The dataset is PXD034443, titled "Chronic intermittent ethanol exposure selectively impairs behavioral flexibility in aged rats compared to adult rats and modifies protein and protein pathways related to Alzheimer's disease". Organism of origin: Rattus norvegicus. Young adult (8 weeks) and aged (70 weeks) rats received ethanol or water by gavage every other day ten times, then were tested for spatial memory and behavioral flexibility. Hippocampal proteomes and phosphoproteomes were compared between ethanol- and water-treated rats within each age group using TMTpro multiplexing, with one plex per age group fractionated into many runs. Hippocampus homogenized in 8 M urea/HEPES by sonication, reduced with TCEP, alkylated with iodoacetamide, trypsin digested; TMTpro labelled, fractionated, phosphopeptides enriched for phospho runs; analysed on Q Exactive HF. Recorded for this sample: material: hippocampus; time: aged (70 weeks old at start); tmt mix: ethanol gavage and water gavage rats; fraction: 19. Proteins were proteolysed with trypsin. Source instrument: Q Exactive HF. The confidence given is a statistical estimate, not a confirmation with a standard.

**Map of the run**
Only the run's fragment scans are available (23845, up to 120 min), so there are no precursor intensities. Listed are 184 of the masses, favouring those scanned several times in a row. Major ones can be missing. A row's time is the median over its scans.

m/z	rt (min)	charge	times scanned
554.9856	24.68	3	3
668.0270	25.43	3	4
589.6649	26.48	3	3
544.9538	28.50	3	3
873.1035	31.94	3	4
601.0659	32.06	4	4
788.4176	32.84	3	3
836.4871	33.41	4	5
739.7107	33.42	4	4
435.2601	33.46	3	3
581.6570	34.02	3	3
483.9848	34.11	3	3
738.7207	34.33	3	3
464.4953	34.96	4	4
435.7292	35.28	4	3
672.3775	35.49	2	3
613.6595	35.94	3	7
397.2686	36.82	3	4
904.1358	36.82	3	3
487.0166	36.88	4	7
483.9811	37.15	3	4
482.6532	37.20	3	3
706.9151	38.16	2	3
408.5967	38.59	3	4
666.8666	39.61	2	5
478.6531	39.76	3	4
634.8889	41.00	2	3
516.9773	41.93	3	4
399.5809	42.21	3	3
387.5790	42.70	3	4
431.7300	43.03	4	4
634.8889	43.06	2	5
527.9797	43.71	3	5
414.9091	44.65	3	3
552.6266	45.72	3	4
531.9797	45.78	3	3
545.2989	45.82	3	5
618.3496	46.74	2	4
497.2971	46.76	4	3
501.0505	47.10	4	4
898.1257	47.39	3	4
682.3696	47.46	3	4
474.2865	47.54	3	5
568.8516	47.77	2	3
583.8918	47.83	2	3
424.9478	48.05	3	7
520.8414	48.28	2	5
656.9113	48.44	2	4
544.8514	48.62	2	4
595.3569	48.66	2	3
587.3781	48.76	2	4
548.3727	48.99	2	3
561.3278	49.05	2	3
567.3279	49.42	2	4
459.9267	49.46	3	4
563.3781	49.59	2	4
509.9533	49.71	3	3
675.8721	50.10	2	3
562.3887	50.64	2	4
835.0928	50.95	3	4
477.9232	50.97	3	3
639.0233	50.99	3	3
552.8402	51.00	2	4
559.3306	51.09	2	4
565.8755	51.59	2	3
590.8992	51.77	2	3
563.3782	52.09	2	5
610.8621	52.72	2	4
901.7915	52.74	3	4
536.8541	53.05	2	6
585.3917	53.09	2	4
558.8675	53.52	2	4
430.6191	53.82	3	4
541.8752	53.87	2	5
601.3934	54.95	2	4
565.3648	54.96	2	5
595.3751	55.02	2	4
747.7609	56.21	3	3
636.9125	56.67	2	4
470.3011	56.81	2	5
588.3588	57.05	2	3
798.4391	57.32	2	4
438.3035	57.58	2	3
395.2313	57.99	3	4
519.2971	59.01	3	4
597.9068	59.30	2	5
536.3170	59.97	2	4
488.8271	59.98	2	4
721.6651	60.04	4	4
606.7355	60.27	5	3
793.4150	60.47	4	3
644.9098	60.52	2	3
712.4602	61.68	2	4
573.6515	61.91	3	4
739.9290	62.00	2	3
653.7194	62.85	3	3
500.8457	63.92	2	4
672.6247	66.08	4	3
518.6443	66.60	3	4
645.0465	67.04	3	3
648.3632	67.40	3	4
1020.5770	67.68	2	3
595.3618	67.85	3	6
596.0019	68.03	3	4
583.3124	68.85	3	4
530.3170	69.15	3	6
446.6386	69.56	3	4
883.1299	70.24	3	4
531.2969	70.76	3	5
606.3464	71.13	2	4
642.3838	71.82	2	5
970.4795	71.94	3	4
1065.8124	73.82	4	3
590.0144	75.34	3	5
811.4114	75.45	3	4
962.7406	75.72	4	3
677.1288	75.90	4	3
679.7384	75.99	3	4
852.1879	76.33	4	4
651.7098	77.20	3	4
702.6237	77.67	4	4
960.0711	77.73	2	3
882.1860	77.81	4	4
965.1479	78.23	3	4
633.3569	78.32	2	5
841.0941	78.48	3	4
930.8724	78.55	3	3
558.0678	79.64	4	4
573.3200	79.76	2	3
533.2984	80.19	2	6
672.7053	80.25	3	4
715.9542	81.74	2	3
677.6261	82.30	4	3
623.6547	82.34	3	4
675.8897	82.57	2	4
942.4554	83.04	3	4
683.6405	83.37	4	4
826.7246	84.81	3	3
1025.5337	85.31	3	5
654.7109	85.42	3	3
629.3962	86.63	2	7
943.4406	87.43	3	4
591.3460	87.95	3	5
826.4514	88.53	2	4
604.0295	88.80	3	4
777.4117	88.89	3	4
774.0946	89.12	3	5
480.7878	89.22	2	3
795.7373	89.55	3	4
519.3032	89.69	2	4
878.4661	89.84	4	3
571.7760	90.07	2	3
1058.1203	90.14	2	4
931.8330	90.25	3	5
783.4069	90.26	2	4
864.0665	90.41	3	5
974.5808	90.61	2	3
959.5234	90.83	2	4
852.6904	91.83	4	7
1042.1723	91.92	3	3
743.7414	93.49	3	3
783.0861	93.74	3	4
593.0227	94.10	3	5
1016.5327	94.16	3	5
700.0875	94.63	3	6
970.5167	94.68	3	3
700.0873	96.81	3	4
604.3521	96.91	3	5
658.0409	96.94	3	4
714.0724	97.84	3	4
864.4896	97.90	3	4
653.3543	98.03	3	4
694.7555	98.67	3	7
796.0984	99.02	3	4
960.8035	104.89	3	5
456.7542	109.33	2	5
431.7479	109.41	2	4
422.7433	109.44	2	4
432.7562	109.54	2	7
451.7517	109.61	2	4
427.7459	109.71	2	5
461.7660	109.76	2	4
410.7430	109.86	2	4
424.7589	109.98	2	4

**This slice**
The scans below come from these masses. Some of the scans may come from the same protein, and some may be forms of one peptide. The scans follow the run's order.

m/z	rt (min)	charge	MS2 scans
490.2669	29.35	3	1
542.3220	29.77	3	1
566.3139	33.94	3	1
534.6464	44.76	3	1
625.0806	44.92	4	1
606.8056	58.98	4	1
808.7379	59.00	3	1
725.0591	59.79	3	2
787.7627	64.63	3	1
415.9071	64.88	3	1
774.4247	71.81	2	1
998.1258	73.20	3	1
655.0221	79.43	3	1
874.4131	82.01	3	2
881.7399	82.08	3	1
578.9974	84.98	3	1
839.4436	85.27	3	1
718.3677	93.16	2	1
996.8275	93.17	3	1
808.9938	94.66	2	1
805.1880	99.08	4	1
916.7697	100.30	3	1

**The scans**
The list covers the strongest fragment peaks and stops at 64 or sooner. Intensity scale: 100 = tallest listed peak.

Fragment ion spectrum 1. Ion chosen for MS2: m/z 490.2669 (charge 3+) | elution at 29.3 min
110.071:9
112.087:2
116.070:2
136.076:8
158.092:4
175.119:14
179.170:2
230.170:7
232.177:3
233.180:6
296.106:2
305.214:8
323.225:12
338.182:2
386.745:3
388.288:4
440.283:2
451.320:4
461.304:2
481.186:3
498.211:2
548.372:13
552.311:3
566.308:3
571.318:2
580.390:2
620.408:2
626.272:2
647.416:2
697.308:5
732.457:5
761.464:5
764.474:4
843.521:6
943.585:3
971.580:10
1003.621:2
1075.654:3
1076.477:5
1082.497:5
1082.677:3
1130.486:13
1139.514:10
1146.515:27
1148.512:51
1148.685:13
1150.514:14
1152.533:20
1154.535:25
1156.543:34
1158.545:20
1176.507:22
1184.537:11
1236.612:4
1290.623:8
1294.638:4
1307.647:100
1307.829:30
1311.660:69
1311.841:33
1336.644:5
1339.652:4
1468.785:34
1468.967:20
What each peak is: nothing assigned
Rank 1: unidentified

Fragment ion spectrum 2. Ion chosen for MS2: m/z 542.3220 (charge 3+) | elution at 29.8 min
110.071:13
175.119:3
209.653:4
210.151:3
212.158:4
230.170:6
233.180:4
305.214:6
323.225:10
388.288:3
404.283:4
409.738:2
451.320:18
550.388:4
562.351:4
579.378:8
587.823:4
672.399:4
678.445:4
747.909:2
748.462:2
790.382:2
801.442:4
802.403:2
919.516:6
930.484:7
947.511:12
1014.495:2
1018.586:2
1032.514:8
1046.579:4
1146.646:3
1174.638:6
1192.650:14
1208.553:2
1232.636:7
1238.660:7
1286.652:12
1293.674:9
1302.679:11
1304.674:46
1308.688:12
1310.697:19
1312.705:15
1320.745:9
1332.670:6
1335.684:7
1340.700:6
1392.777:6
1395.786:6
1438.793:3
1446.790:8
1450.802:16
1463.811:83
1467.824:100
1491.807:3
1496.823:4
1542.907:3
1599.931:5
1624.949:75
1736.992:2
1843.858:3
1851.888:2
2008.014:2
What each peak is:
  1624.949 precursor
  451.320 y1
  947.511 b5
  579.378 y2
  930.484 b5-NH3
  1174.638 b7
  305.214 intact tag
  919.516 a5
  801.442 b4-NH3
  587.823 b7 2+
  678.445 y3
  1046.579 b6
  562.351 y2-NH3
  672.399 b3-NH3
  404.283 b1
  1146.646 a7
  1018.586 a6
  409.738 b4 2+
Rank 1: [TMTpro]-VREEEVQK[TMTpro]
Conf.: 90%
Next best: none

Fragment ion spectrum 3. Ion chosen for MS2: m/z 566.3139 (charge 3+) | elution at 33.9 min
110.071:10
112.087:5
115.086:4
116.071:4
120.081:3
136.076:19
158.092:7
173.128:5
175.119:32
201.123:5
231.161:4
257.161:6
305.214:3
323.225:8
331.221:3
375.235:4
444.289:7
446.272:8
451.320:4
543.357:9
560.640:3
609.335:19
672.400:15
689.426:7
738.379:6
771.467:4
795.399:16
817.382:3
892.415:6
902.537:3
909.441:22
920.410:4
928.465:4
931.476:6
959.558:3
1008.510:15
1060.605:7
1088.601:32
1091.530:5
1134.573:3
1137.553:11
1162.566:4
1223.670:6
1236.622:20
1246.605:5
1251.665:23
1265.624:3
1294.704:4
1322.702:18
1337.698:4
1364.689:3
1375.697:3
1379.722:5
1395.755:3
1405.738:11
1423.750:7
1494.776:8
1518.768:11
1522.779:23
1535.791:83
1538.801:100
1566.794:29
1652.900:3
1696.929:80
What each peak is:
  1696.929 precursor
  1088.601 b7
  175.119 y1
  1251.665 b8
  909.441 y8
  1236.622 y11
  136.076 Imm-Y
  609.335 y5
  1322.702 b9
  795.399 y7
  672.400 b3-NH3
  1008.510 y9
  1405.738 b10-H2O
  1137.553 y10
  543.357 b2-NH3
  446.272 y4
  1060.605 a7
  689.426 b3
  1423.750 b10
  158.092 y1-NH3
  1223.670 a8
  892.415 y8-NH3
  738.379 y6
  257.161 y2-NH3
  173.128 internal TV-CO
  112.087 Imm-R-NH3
  201.123 internal TV
  231.161 b1 2+
  375.235 y3
  1294.704 a9
  771.467 b4-NH3
  305.214 intact tag
  959.558 b6
  1395.755 a10
  902.537 b5
  560.640 precursor-NH3 3+
Rank 1: [TMTpro]-RVEVNGEYATVR
Conf.: 99%
Next best: none

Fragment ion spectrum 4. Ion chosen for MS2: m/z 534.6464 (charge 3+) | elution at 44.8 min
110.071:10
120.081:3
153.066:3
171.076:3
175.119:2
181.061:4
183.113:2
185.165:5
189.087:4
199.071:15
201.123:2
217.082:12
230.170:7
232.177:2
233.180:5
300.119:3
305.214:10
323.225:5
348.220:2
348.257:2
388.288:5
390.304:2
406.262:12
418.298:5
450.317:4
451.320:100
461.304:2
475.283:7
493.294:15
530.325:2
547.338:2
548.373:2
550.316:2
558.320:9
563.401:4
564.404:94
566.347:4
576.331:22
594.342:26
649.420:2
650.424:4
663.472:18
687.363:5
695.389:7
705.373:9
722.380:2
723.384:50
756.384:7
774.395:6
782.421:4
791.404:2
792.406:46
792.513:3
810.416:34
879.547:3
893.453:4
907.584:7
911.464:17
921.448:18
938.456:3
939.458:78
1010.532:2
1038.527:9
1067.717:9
What each peak is:
  451.320 y1
  564.404 y2
  939.458 b6
  723.384 b4
  792.406 b5-H2O
  810.416 b5
  594.342 b3
  576.331 b3-H2O
  921.448 b6-H2O
  663.472 y3
  911.464 a6
  199.071 internal ES-H2O
  493.294 b2
  217.082 internal ES
  406.262 b1
  305.214 intact tag
  705.373 b4-H2O
  1038.527 b7
  695.389 a4
  475.283 b2-H2O
  782.421 a5
  566.347 a3
  189.087 internal ST
  171.076 internal ST-H2O
  792.513 y4
  879.547 y5
  1010.532 a7
Rank 1: [TMTpro]-TSTESEVLK[TMTpro]
Conf.: 99%
Next best: none

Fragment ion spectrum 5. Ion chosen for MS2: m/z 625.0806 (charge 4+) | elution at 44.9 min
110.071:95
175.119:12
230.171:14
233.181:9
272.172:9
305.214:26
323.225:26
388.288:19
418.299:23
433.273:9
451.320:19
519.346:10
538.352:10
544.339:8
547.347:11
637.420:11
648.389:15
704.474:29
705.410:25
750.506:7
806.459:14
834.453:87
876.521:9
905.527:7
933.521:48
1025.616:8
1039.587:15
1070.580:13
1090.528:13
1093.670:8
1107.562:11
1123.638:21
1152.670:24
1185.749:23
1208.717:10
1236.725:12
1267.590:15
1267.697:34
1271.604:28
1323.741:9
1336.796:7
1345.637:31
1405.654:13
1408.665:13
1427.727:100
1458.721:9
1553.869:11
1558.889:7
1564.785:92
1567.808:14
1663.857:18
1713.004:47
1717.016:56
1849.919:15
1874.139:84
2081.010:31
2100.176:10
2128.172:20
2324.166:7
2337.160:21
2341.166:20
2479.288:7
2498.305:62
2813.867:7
What each peak is:
  1427.727 y9
  110.071 Imm-H
  1564.785 y10
  834.453 b5
  933.521 b6
  1267.697 y8
  1345.637 b9
  704.474 y3
  305.214 intact tag
  705.410 b4
  1152.670 y7
  418.299 b1
  1663.857 y11
  1039.587 y6
  648.389 b3
  1849.919 y13
  806.459 a5
  1070.580 b7
  175.119 y1
  519.346 b2
  1458.721 b10
  876.521 y5
  272.172 y2
  905.527 a6
Rank 1: [TMTpro]-ITEGEVHC[Carbamidomethyl]DIYGDK[TMTpro]PR
Conf.: 99%
Next best: none

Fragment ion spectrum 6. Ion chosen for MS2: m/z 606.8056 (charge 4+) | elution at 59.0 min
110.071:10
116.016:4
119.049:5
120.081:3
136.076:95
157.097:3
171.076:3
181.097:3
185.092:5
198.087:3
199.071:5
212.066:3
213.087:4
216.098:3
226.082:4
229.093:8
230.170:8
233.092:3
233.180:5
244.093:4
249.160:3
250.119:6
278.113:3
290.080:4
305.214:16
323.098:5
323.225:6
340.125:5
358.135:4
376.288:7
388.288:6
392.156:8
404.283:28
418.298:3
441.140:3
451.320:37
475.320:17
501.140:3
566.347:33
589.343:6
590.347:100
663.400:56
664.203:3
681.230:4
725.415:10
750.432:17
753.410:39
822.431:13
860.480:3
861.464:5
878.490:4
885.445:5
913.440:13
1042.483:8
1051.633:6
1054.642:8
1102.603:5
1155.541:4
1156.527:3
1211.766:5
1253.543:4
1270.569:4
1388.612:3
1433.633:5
What each peak is:
  590.347 b3
  136.076 Imm-Y
  663.400 y3
  753.410 b4
  451.320 y1
  566.347 y2
  404.283 b1
  475.320 b2
  750.432 y4
  305.214 intact tag
  913.440 b5
  725.415 a4
  392.156 internal NNY
  229.093 internal NN
  1042.483 b6
  376.288 a1
  250.119 internal NY-CO
  861.464 y5-NH3
  340.125 internal ENN-H2O
  185.092 internal SP
  1433.633 b9
  885.445 a5
  290.080 internal C[Carbamidomethyl]E
  1270.569 b8
  226.082 internal EN-H2O
  1253.543 b8-NH3
  878.490 y5
  213.087 internal PD
  358.135 internal ENN
  244.093 internal EN
  278.113 internal NY
  157.097 internal SP-CO
  1156.527 b7
  198.087 internal QS-H2O
  216.098 internal QS
  860.480 y5-H2O
Rank 1: [TMTpro]-VADYC[Carbamidomethyl]ENNYIQSPDK[TMTpro]
Conf.: 99%
Next best: none

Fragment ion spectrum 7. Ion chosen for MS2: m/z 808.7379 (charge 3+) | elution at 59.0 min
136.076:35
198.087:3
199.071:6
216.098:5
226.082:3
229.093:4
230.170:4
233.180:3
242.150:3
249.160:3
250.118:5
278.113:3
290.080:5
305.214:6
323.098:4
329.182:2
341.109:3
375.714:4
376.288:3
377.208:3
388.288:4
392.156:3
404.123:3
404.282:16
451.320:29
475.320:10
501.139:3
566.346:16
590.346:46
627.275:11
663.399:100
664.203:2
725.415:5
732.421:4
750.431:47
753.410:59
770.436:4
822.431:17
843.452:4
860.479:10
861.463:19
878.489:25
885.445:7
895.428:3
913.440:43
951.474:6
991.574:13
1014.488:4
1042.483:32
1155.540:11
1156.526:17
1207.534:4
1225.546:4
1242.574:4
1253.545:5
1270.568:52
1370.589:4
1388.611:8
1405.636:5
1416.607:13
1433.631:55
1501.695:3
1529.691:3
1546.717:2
The same neutral mass as scan 6, in a different charge state and at about the same time. The peaks in common include scan 6's b7, b8, b9, y1, y2, y3, y4 and y5.
What each peak is:
  663.399 y3
  753.410 b4
  1433.631 b9
  1270.568 b8
  750.431 y4
  590.346 b3
  913.440 b5
  136.076 Imm-Y
  1042.483 b6
  451.320 y1
  878.489 y5
  861.463 y5-NH3
  1156.526 b7
  566.346 y2
  404.282 b1
  1416.607 b9-NH3
  991.574 y6
  860.479 y5-H2O
  475.320 b2
  885.445 a5
  305.214 intact tag
  725.415 a4
  1253.545 b8-NH3
  250.118 internal NY-CO
  216.098 internal QS
  1405.636 a9
  290.080 internal C[Carbamidomethyl]E
  229.093 internal NN
  732.421 y4-H2O
  1014.488 a6
  1242.574 a8
  376.288 a1
  198.087 internal QS-H2O
  242.150 internal IQ
  404.123 internal C[Carbamidomethyl]EN
  392.156 internal NNY
  1529.691 b10-NH3
  278.113 internal NY
  895.428 b5-H2O
  329.182 internal IQS
  1546.717 b10
Rank 1: [TMTpro]-VADYC[Carbamidomethyl]ENNYIQSPDK[TMTpro]
Conf.: 99%
Next best: none

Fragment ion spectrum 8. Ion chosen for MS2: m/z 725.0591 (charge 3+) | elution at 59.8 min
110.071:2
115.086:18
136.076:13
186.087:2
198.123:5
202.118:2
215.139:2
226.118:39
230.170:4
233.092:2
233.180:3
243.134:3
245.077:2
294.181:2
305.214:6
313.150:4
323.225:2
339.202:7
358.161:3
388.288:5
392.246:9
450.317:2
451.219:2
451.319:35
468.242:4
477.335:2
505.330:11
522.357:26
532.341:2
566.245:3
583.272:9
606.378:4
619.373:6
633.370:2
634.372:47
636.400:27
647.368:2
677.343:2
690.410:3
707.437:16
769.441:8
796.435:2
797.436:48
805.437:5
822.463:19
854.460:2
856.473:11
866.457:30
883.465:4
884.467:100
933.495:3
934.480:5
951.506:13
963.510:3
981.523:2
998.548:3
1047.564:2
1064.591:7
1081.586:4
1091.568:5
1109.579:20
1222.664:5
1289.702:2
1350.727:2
What each peak is:
  884.467 b5
  797.436 b4
  634.372 b3
  226.118 internal PQ
  451.319 y1
  866.457 b5-H2O
  636.400 y3
  522.357 y2
  1109.579 b7
  822.463 y5
  707.437 y4
  136.076 Imm-Y
  951.506 y6
  856.473 a5
  505.330 b2
  583.272 internal PQLED
  392.246 b1
  769.441 a4
  339.202 internal PQL
  1064.591 y7
  305.214 intact tag
  619.373 y3-NH3
  198.123 internal PQ-CO
  805.437 y5-NH3
  1091.568 b7-H2O
  934.480 y6-NH3
  1222.664 b8
  468.242 internal PQLE
  313.150 internal SPQ
  606.378 a3
  1081.586 a7
  690.410 y4-NH3
  358.161 internal LED
  243.134 internal IE
  933.495 y6-H2O
  963.510 b6-H2O
  1047.564 y7-NH3
  477.335 a2
  1289.702 y9
  215.139 internal IE-CO
  981.523 b6
  245.077 internal ED
  186.087 internal AN
Rank 1: [TMTpro]-SIEYSPQLEDANAK[TMTpro]
Conf.: 99%
Next best: none

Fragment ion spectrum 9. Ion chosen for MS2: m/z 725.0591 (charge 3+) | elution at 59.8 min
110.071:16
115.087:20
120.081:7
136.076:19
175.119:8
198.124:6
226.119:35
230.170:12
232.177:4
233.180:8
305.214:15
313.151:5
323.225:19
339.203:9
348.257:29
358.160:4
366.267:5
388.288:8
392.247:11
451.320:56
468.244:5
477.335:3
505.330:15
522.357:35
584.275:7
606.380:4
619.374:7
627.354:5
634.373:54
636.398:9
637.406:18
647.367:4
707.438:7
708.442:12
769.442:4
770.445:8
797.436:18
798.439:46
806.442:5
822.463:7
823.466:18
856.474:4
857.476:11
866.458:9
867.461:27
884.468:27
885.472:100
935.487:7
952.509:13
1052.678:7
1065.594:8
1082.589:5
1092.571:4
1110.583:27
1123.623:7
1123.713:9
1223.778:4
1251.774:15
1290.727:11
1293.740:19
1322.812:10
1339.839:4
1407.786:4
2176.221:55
The same precursor as scan 8 and at about the same time. Recurring here: scan 8's b3, b4, b5, y1, y2, y3, y4 and y5.
What each peak is:
  451.320 y1
  634.373 b3
  522.357 y2
  884.468 b5
  136.076 Imm-Y
  797.436 b4
  305.214 intact tag
  505.330 b2
  392.247 b1
  636.398 y3
  339.203 internal PQL
  866.458 b5-H2O
  619.374 y3-NH3
  822.463 y5
  707.438 y4
  468.244 internal PQLE
  313.151 internal SPQ
  856.474 a5
  606.380 a3
  358.160 internal LED
  769.442 a4
  477.335 a2
Rank 1: [TMTpro]-SIEYSPQLEDANAK[TMTpro]
Conf.: 99%
Next best: none

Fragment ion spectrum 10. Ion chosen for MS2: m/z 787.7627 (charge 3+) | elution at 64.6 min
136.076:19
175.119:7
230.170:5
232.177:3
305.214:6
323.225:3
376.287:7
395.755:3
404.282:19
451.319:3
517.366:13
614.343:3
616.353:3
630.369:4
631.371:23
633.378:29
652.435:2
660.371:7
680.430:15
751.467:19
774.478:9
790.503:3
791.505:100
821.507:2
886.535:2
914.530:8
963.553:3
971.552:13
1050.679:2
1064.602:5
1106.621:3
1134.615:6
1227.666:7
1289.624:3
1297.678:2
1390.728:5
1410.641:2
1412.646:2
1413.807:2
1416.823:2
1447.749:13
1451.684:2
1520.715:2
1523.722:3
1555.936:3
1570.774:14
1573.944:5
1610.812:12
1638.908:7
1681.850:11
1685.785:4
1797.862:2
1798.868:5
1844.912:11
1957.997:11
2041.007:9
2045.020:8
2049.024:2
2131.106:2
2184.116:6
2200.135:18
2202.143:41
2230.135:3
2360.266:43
What each peak is:
  791.505 y4
  136.076 Imm-Y
  404.282 b1
  751.467 b4
  680.430 b3
  1570.774 b11
  1447.749 y10
  517.366 b2
  971.552 b6
  1610.812 y11
  1681.850 y12
  1957.997 y14
  1844.912 y13
  774.478 y4-NH3
  914.530 b5
  376.287 a1
  175.119 y1
  1227.666 y8
  1134.615 b7
  305.214 intact tag
  1064.602 y7
  1390.728 y9
  963.553 y6
  1106.621 a7
  652.435 a3
  1297.678 b8
  886.535 a5
Rank 1: [TMTpro]-VLYAYGYYTGDPSK[TMTpro]R
Conf.: 99%
Next best: none

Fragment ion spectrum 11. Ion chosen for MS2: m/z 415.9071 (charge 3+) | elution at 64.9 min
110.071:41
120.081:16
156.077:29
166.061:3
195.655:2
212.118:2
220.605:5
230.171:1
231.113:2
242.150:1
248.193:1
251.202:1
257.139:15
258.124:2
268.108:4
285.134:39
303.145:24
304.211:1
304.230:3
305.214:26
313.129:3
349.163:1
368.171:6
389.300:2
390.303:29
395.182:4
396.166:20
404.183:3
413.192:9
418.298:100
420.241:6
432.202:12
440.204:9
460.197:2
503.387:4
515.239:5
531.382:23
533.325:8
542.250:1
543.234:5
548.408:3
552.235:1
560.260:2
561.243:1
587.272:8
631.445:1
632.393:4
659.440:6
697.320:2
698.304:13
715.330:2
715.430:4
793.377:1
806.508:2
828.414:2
What each peak is:
  418.298 b1
  110.071 Imm-H
  285.134 y2-H2O
  390.303 a1
  156.077 y1
  305.214 intact tag
  303.145 y2
  531.382 b2
  120.081 Imm-F
  698.304 y5-NH3
  432.202 internal FHF
  413.192 internal QFH
  440.204 y3
  587.272 y4
  659.440 b3
  220.605 y3 2+
  503.387 a2
  806.508 b4
  715.330 y5
  560.260 internal QFHF
  828.414 y6
  631.445 a3
  242.150 internal IQ
Rank 1: [TMTpro]-LIQFHFH
Conf.: 99%
Next best: none

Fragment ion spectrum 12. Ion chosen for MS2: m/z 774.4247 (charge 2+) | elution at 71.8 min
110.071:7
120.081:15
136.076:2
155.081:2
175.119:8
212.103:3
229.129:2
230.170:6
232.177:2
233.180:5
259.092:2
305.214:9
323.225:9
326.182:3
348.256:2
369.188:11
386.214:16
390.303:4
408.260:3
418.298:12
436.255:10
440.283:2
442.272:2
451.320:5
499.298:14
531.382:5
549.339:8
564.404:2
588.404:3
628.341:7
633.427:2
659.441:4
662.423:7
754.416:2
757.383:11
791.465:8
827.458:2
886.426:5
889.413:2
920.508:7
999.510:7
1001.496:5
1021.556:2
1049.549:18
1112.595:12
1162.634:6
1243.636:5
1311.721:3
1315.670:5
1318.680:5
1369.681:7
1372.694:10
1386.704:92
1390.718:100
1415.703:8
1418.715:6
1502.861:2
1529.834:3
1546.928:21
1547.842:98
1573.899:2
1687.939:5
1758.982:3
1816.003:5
What each peak is:
  1547.842 precursor
  1049.549 b6
  386.214 y4
  499.298 y5
  1112.595 y10
  369.188 y4-NH3
  757.383 y7
  436.255 b1
  305.214 intact tag
  549.339 b2
  791.465 b4
  175.119 y1
  999.510 y9
  920.508 b5
  628.341 y6
  662.423 b3
  1162.634 b7
  886.426 y8
  212.103 internal PGG
  408.260 a1
  1021.556 a6
Rank 1: [TMTpro]-MLLEEEIPGGR
Conf.: 99%
Next best: none

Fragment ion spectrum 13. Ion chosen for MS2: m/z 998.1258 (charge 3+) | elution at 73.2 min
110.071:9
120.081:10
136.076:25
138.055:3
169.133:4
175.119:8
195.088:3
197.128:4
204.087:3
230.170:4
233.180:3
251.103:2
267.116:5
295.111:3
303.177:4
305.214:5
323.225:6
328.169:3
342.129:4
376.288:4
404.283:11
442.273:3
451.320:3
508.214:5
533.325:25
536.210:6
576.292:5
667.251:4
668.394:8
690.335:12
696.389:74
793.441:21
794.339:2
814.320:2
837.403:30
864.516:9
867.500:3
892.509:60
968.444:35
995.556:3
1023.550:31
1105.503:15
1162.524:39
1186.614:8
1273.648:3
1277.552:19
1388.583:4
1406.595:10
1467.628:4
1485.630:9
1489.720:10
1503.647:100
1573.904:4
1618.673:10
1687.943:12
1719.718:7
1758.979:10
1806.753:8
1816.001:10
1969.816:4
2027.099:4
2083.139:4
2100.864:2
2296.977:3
What each peak is:
  1503.647 y12
  696.389 b3
  892.509 b5
  1162.524 y9
  968.444 y7
  1023.550 b6
  837.403 y6
  533.325 b2
  136.076 Imm-Y
  793.441 b4
  1277.552 y10
  1105.503 y8
  690.335 y5
  404.283 b1
  120.081 Imm-F
  1489.720 b10
  1406.595 y11
  1618.673 y13
  110.071 Imm-H
  1485.630 y12-H2O
  864.516 a5
  175.119 y1
  1806.753 y15
  668.394 a3
  1186.614 b7
  1719.718 y14
  536.210 internal PEN[Deamidated]GH
  576.292 y4
  267.116 internal MY-CO
  305.214 intact tag
  376.288 a1
  197.128 internal PV
  342.129 internal DPE
  1969.816 y16
  1388.583 y11-H2O
  169.133 internal PV-CO
  303.177 y2
  667.251 internal PEN[Deamidated]GHM
  995.556 a6
  328.169 internal PVM
  195.088 internal GH
  1273.648 b8
  295.111 internal MY
  2296.977 y19
  2100.864 y17
  251.103 internal YS
Rank 1: [TMTpro]-VEYPVMYSTDPEN[Deamidated]GHMFNC[Carbamidomethyl]IQR
Conf.: 99%
Next best: none

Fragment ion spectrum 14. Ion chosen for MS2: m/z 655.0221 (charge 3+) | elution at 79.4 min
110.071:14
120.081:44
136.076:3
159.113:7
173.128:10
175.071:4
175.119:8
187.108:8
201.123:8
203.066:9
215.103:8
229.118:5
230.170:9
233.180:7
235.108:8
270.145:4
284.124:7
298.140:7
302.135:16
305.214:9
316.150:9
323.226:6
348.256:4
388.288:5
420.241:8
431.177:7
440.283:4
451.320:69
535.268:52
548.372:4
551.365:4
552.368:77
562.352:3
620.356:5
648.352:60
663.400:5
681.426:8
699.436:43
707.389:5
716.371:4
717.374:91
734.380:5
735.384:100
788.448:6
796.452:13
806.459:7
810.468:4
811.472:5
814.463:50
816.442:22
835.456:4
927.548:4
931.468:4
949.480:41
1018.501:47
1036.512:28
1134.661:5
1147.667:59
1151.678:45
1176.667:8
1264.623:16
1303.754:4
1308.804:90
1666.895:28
What each peak is:
  735.384 b4
  717.374 b4-H2O
  552.368 y2
  451.320 y1
  648.352 b3
  535.268 b2
  814.463 y4
  1018.501 b7-H2O
  120.081 Imm-F
  699.436 y3
  949.480 b6
  1036.512 b7
  816.442 b5-H2O
  1264.623 b9
  302.135 internal SVD
  796.452 y4-H2O
  173.128 internal IS-CO
  203.066 internal DS
  316.150 internal DIS
  305.214 intact tag
  187.108 internal SV
  420.241 b1
  681.426 y3-H2O
  215.103 internal VD
  201.123 internal IS
  159.113 internal SV-CO
  298.140 internal DIS-H2O
  431.177 internal DSLD
  284.124 internal SVD-H2O
  620.356 a3
  229.118 internal DI
  707.389 a4
  931.468 b6-H2O
  927.548 y5
  175.071 internal DS-CO
Rank 1: [TMTpro]-DDISVDSLDFTK[TMTpro]
Conf.: 99%
Next best: none

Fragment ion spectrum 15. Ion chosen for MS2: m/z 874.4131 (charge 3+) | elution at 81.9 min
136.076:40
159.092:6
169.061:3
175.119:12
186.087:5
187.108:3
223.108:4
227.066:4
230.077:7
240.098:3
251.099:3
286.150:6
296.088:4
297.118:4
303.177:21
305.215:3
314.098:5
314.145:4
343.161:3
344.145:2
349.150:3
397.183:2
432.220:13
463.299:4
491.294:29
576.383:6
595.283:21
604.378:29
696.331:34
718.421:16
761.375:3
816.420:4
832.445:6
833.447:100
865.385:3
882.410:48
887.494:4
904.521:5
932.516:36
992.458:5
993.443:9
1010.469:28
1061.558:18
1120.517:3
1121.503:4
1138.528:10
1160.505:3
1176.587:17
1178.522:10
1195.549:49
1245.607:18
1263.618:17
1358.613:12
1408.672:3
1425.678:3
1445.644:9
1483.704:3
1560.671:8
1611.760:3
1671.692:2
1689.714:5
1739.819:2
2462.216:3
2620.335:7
What each peak is:
  833.447 b4
  1195.549 y9
  882.410 y6
  136.076 Imm-Y
  932.516 b5
  696.331 y5
  491.294 b1
  604.378 b2
  1010.469 y7
  595.283 y4
  303.177 y2
  1245.607 b8-H2O
  1061.558 b6
  1176.587 b7
  1263.618 b8
  718.421 b3
  432.220 y3
  175.119 y1
  1358.613 y10
  1178.522 y9-NH3
  1138.528 y8
  993.443 y7-NH3
  1445.644 y11
  1560.671 y12
  230.077 internal ND
  576.383 a2
  286.150 y2-NH3
  159.092 Imm-W
  1689.714 y13
  992.458 y7-H2O
  904.521 a5
  186.087 internal GQ
  1121.503 y8-NH3
  314.145 internal GQQ
  463.299 a1
  816.420 b4-NH3
  1483.704 b10
  343.161 internal IND
  1120.517 y8-H2O
  349.150 internal YGQ
  305.215 intact tag
  1408.672 b9-H2O
  865.385 y6-NH3
  1611.760 b11
  344.145 internal DVE
  1671.692 y13-H2O
  1739.819 b12
Rank 1: [TMTpro]-WINDVEDSYGQQWTYEQR
Conf.: 99%
Next best: none

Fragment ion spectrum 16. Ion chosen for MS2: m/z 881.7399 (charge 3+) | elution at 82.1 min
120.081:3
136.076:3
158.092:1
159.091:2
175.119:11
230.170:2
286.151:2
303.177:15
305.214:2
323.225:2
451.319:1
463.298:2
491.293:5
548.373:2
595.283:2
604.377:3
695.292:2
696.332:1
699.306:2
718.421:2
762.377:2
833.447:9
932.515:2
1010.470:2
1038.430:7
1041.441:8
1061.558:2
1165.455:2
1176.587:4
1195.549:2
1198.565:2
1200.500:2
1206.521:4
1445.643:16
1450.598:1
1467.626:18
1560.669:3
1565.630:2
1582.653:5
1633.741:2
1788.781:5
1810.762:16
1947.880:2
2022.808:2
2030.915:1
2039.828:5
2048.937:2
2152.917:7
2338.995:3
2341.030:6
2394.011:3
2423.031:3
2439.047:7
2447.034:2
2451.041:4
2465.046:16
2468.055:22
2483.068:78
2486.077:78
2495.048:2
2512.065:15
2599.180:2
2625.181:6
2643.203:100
Compared with scan 15, the neutral mass is about 21.98 Da heavier. Recurring here: scan 15's b6, y1, y2, y4, y5, y7, y9 and y11. Moved by the same mass: that scan's b7 to 1198.565, b11 to 1633.741, y12 to 1582.653.
What each peak is:
  2643.203 precursor
  1445.643 y11
  1810.762 y14
  303.177 y2
  175.119 y1
  833.447 b4
  2152.917 y17
  2341.030 b16
  491.293 b1
  1582.653 y12
  2039.828 y16
  136.076 Imm-Y
  604.377 b2
  159.091 Imm-W
  2022.808 y16-NH3
  1198.565 b7
  286.151 y2-NH3
  305.214 intact tag
  463.298 a1
  2048.937 b14
  1010.470 y7
  595.283 y4
  932.515 b5
  1195.549 y9
  1633.741 b11
  1565.630 y12-NH3
  718.421 b3
  1061.558 b6
  1947.880 b13
  2030.915 b14-H2O
  158.092 y1-NH3
  696.332 y5
Rank 1: [TMTpro]-WINDVEDSYGQQWTYEQR plus a sodium ion in place of a proton (+21.982 Da), site not determined
Conf.: 90%
Next best: none

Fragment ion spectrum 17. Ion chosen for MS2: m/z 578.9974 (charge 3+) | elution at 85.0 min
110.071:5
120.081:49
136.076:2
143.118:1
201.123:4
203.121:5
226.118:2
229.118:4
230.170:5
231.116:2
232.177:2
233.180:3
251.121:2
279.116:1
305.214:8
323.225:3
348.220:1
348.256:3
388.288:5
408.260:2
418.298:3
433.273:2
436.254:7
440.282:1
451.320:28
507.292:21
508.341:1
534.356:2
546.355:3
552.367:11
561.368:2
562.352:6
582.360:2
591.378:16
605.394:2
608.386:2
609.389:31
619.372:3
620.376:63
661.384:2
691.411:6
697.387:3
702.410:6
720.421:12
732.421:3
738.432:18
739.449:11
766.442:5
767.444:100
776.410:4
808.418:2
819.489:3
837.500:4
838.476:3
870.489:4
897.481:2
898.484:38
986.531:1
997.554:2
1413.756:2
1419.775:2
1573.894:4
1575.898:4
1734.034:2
What each peak is:
  767.444 b4
  620.376 b3
  120.081 Imm-F
  898.484 b5
  609.389 y3
  451.320 y1
  507.292 b2
  738.432 y4
  591.378 y3-H2O
  720.421 y4-H2O
  739.449 a4
  552.367 y2
  305.214 intact tag
  436.254 b1
  203.121 internal MV-CO
  837.500 y5
  870.489 a5
  201.123 internal VE-CO
  229.118 internal VE
  819.489 y5-H2O
  997.554 b6
  231.116 internal MV
  534.356 y2-H2O
  408.260 a1
  251.121 internal FM-CO
  279.116 internal FM
Rank 1: [TMTpro]-MALFMVEGTK[TMTpro]
Conf.: 99%
Next best: none

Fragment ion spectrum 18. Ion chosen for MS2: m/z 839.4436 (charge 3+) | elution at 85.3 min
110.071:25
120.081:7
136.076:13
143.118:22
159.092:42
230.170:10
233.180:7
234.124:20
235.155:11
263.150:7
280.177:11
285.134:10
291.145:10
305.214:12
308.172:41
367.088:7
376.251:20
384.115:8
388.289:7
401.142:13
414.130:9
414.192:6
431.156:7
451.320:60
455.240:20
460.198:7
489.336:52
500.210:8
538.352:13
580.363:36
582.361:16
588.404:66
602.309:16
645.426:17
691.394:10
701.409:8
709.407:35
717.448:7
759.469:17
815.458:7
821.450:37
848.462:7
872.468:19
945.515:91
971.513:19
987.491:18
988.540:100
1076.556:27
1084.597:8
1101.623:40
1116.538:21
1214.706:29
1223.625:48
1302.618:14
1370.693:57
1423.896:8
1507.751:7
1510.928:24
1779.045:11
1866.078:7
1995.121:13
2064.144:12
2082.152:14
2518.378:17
What each peak is:
  988.540 b7
  588.404 b3
  451.320 y1
  489.336 b2
  159.092 Imm-W
  1101.623 b8
  580.363 y2
  709.407 y3
  1214.706 b9
  1116.538 y6
  376.251 b1
  872.468 y4
  971.513 b7-NH3
  987.491 y5
  645.426 b4
  759.469 b5
  1302.618 y7
  401.142 internal GNND
  136.076 Imm-Y
  305.214 intact tag
  691.394 y3-H2O
  1084.597 b8-NH3
  431.156 internal WED
Rank 1: [TMTpro]-AIVGNNDLLWEDYEEK[TMTpro]
Conf.: 99%
Next best: none
Apparently also in the isolation window: [TMTpro]-ALLDVLQRPLSPGNSESLTATANYSK[TMTpro]/4 at m/z 839.22, with y2 538.352, b4 717.448, y4 815.458, b10 1423.896, b11 1510.928, b14 1779.045, b15 1866.078, b16 1995.121, b17 2082.152

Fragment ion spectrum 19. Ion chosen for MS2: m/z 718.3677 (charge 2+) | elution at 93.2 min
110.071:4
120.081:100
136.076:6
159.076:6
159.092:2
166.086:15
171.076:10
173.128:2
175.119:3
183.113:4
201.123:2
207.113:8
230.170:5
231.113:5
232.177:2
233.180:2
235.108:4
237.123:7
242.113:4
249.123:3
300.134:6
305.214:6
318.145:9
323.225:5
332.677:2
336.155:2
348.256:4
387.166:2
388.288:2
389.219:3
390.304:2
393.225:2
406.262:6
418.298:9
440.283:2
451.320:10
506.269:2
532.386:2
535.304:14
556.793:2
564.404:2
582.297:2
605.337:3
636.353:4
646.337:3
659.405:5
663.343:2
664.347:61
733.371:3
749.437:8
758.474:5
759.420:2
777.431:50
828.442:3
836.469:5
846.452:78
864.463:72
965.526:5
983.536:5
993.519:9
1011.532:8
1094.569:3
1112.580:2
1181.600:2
What each peak is:
  120.081 Imm-F
  846.452 b5-H2O
  864.463 b5
  664.347 b3
  777.431 b4
  166.086 y1
  535.304 b2
  318.145 internal SFT-H2O
  993.519 b6-H2O
  207.113 internal SF-CO
  1011.532 b6
  749.437 a4
  237.123 y2
  305.214 intact tag
  406.262 b1
  159.076 internal SA
  836.469 a5
  983.536 a6
  231.113 internal FT-H2O
  235.108 internal SF
  183.113 internal LS-H2O
  636.353 a3
  1094.569 b7-H2O
  249.123 internal FT
  646.337 b3-H2O
  759.420 b4-H2O
  336.155 internal SFT
  1181.600 b8-H2O
  201.123 internal LS
  173.128 internal LS-CO
  1112.580 b7
Rank 1: [TMTpro]-TEELSFTSAF
Conf.: 99%
Next best: none

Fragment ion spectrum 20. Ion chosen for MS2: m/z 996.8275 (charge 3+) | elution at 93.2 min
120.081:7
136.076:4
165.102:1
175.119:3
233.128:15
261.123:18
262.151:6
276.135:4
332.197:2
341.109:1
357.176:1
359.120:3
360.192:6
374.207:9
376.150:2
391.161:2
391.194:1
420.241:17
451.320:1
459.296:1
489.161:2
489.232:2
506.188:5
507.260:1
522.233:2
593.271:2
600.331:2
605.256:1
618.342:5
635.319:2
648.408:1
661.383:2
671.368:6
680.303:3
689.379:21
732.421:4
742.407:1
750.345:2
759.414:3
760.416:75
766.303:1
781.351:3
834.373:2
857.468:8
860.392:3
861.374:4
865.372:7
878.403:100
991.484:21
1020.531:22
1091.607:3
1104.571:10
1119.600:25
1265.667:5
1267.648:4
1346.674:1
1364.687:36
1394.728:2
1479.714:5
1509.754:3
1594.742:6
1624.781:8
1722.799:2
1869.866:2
What each peak is:
  878.403 y8
  760.416 b5
  1364.687 y12
  1119.600 b8
  1020.531 b7
  689.379 b4
  991.484 y9
  261.123 internal PY
  420.241 b1
  233.128 internal PY-CO
  1104.571 y10
  374.207 internal PYL
  1624.781 b12
  857.468 b6
  120.081 Imm-F
  360.192 internal PYV
  671.368 b4-H2O
  262.151 y2
  1594.742 y14
  506.188 internal FQDD
  618.342 b3
  1479.714 y13
  732.421 a5
  276.135 internal FQ
  861.374 y8-NH3
  136.076 Imm-Y
  359.120 internal QDD
  1091.607 a8
  680.303 y6
  860.392 y8-H2O
  1509.754 b11
  175.119 y1
  781.351 y7
  750.345 internal PYVFQD
  661.383 a4
  376.150 internal DPY
  600.331 b3-H2O
  1394.728 b10
  391.161 internal FQD
  522.233 y4
  1869.866 y16
  635.319 internal PYVFQ
  593.271 y5
  1722.799 y15
  489.232 internal DPYL
  391.194 y3
  1346.674 y12-H2O
  507.260 internal PYVF
  742.407 b5-H2O
  357.176 internal PTSA
Rank 1: [TMTpro]-DPTAAPYVFQDDPYLIPTSAMESR
Conf.: 99%
Next best: none

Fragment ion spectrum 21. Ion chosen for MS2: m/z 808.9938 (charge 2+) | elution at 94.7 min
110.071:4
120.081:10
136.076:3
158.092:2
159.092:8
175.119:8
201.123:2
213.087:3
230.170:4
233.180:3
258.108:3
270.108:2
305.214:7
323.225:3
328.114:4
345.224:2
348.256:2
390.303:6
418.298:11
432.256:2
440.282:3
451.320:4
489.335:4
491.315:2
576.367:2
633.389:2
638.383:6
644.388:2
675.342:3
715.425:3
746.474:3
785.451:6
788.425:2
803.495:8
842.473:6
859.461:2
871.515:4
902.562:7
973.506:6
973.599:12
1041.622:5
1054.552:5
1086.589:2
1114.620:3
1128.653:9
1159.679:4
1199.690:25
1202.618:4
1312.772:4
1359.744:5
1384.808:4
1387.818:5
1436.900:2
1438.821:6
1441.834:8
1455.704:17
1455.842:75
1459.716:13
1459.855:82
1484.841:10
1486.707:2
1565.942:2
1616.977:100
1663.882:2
What each peak is:
  1616.977 precursor
  1199.690 y12
  973.599 b8
  418.298 b1
  1128.653 y11
  159.092 Imm-W
  803.495 b6
  175.119 y1
  902.562 b7
  305.214 intact tag
  390.303 a1
  1041.622 y10
  871.515 y8
  489.335 b2
  1159.679 b9
  715.425 y6
  746.474 b5
  158.092 y1-NH3
  633.389 b4
  644.388 y5
  345.224 y3
  576.367 b3
Rank 1: [TMTpro]-IASGLGVAWIIGR
Conf.: 99%
Next best: none

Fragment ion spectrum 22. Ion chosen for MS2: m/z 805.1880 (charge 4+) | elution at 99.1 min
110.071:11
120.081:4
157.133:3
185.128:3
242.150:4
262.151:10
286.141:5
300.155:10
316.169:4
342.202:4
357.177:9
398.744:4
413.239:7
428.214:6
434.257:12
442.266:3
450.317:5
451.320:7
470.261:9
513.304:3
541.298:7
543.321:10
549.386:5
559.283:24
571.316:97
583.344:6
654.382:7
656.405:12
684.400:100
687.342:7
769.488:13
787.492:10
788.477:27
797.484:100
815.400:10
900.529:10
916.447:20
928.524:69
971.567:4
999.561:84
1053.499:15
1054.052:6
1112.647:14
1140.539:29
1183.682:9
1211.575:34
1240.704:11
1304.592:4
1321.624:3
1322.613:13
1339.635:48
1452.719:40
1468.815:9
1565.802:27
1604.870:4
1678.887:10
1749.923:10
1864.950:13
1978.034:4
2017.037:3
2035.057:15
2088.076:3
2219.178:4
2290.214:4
What each peak is:
  684.400 b3
  797.484 b4
  571.316 b2
  999.561 b6
  928.524 b5
  1339.635 y12
  1452.719 y13
  1211.575 y11
  1140.539 y10
  1565.802 y14
  559.283 y5
  916.447 y8
  2035.057 y19
  1053.499 y9
  1112.647 b7
  1322.613 y12-NH3
  769.488 a4
  1864.950 y17
  434.257 b1
  656.405 a3
  1240.704 b9
  110.071 Imm-H
  1678.887 y15
  900.529 a5
  543.321 a2
  262.151 y2
  815.400 y7
  300.155 internal IDA
  1749.923 y16
  1183.682 b8
  357.177 internal AGID
  1468.815 b11
  687.342 y6
  413.239 internal IDAL
  583.344 b8-H2O 2+
  286.141 internal GID
  316.169 internal LMA
  2219.178 y21
  1978.034 y18
  242.150 internal IQ
  971.567 a6
  2290.214 y22
  2017.037 y19-H2O
  185.128 internal AL
  157.133 internal AL-CO
  1321.624 y12-H2O
  2088.076 y20-H2O
Rank 1: [TMTpro]-EHLLMALAGIDALLIQASHTQQPAESR
Conf.: 99%
Next best: none

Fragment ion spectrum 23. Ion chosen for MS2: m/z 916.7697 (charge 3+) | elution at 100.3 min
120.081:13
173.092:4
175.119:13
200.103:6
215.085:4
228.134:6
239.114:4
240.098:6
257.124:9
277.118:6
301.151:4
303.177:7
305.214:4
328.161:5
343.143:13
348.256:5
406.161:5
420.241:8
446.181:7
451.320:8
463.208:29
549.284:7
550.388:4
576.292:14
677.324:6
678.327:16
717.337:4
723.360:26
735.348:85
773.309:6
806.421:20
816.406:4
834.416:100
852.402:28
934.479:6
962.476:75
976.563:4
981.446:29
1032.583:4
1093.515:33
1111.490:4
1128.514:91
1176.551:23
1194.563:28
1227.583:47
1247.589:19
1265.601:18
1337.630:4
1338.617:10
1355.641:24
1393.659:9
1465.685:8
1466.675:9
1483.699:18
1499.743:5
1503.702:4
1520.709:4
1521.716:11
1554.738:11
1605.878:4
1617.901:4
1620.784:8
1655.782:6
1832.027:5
What each peak is:
  834.416 b5
  1128.514 y8
  735.348 b4
  962.476 b6
  1227.583 y9
  1093.515 b7
  463.208 y3
  981.446 y7
  1194.563 b8
  852.402 y6
  723.360 y5
  1355.641 y10
  1176.551 b8-H2O
  806.421 a5
  1247.589 b9-H2O
  1265.601 b9
  1483.699 y11
  678.327 b3
  576.292 y4
  120.081 Imm-F
  175.119 y1
  1521.716 b11
  1554.738 y12
  1338.617 y10-NH3
  1393.659 b10
  257.124 internal QQ
  1466.675 y11-NH3
  1620.784 b12
  1465.685 y11-H2O
  420.241 b1
  549.284 b2
  303.177 y2
  446.181 y3-NH3
  1655.782 y13
  277.118 internal FE
  934.479 a6
  200.103 internal AQ
  228.134 internal VQ
  406.161 internal FEE
  328.161 internal AQQ
  173.092 internal TA
  717.337 b4-H2O
  816.406 b5-H2O
  305.214 intact tag
  1111.490 y8-NH3
  301.151 internal TAQ
  1503.702 b11-H2O
  1337.630 y10-H2O
Rank 1: [TMTpro]-DEEGVQMTAQQVFEEFIC[Carbamidomethyl]QR
Conf.: 99%
Next best: none

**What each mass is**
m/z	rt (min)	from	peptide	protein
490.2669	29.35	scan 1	unknown	-
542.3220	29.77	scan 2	[TMTpro]-VREEEVQK[TMTpro]	Golgb1
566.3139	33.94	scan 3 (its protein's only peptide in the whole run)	[TMTpro]-RVEVNGEYATVR	Tbce (rests on one peptide)
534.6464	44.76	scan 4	[TMTpro]-TSTESEVLK[TMTpro]	Mthfd1
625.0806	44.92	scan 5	[TMTpro]-ITEGEVHC[Carbamidomethyl]DIYGDK[TMTpro]PR	Depdc5
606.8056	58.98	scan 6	[TMTpro]-VADYC[Carbamidomethyl]ENNYIQSPDK[TMTpro]	Abi2
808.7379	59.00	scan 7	[TMTpro]-VADYC[Carbamidomethyl]ENNYIQSPDK[TMTpro]	Abi2
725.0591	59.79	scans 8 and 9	[TMTpro]-SIEYSPQLEDANAK[TMTpro]	Hspg2
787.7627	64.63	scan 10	[TMTpro]-VLYAYGYYTGDPSK[TMTpro]R	Mgst3
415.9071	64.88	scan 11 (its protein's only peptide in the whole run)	[TMTpro]-LIQFHFH	Ca2 (rests on one peptide)
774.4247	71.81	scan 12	[TMTpro]-MLLEEEIPGGR	Abi2
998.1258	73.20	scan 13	[TMTpro]-VEYPVMYSTDPEN[Deamidated]GHMFNC[Carbamidomethyl]IQR	Mgst3
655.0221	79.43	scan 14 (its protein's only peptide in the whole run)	[TMTpro]-DDISVDSLDFTK[TMTpro]	Ppp2r2c (rests on one peptide)
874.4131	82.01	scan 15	[TMTpro]-WINDVEDSYGQQWTYEQR	Atp1a1
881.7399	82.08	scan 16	[TMTpro]-WINDVEDSYGQQWTYEQR with a sodium ion in place of a proton (+21.982 Da); the site is not settled	Atp1a1
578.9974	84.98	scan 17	[TMTpro]-MALFMVEGTK[TMTpro]	Ctif
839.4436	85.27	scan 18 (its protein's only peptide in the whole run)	[TMTpro]-AIVGNNDLLWEDYEEK[TMTpro]	Bin2 (rests on one peptide)
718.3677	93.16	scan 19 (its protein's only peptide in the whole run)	[TMTpro]-TEELSFTSAF	Prmt8 (rests on one peptide)
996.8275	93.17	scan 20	[TMTpro]-DPTAAPYVFQDDPYLIPTSAMESR	Ptcd3
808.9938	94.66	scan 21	[TMTpro]-IASGLGVAWIIGR	Mgst3
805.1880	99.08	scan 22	[TMTpro]-EHLLMALAGIDALLIQASHTQQPAESR	Hspg2
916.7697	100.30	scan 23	[TMTpro]-DEEGVQMTAQQVFEEFIC[Carbamidomethyl]QR	Depdc5

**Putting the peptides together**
- Scans 5 and 23: 2 peptides of GATOR1 complex protein DEPDC5 (Depdc5, A0A8I5YBC5). These scans cover residues 786-805 and 958-973 of its 1600 residues.
- Scans 6, 7 and 12: 2 peptides of Abl-interactor 2 (Abi2, A0ABK0L5F0). These scans cover residues 6-16 and 29-43 of its 512 residues.
- Scans 8, 9 and 22: 2 peptides of Heparan sulfate proteoglycan 2 (Hspg2, F1LTJ5). These scans cover residues 93-106 and 1091-1117 of its 4408 residues.
- Scans 10, 13 and 21: 3 peptides of Microsomal glutathione S-transferase 3 (Mgst3, D4ADS4). These scans cover residues 107-128 and 154-181 of its 221 residues.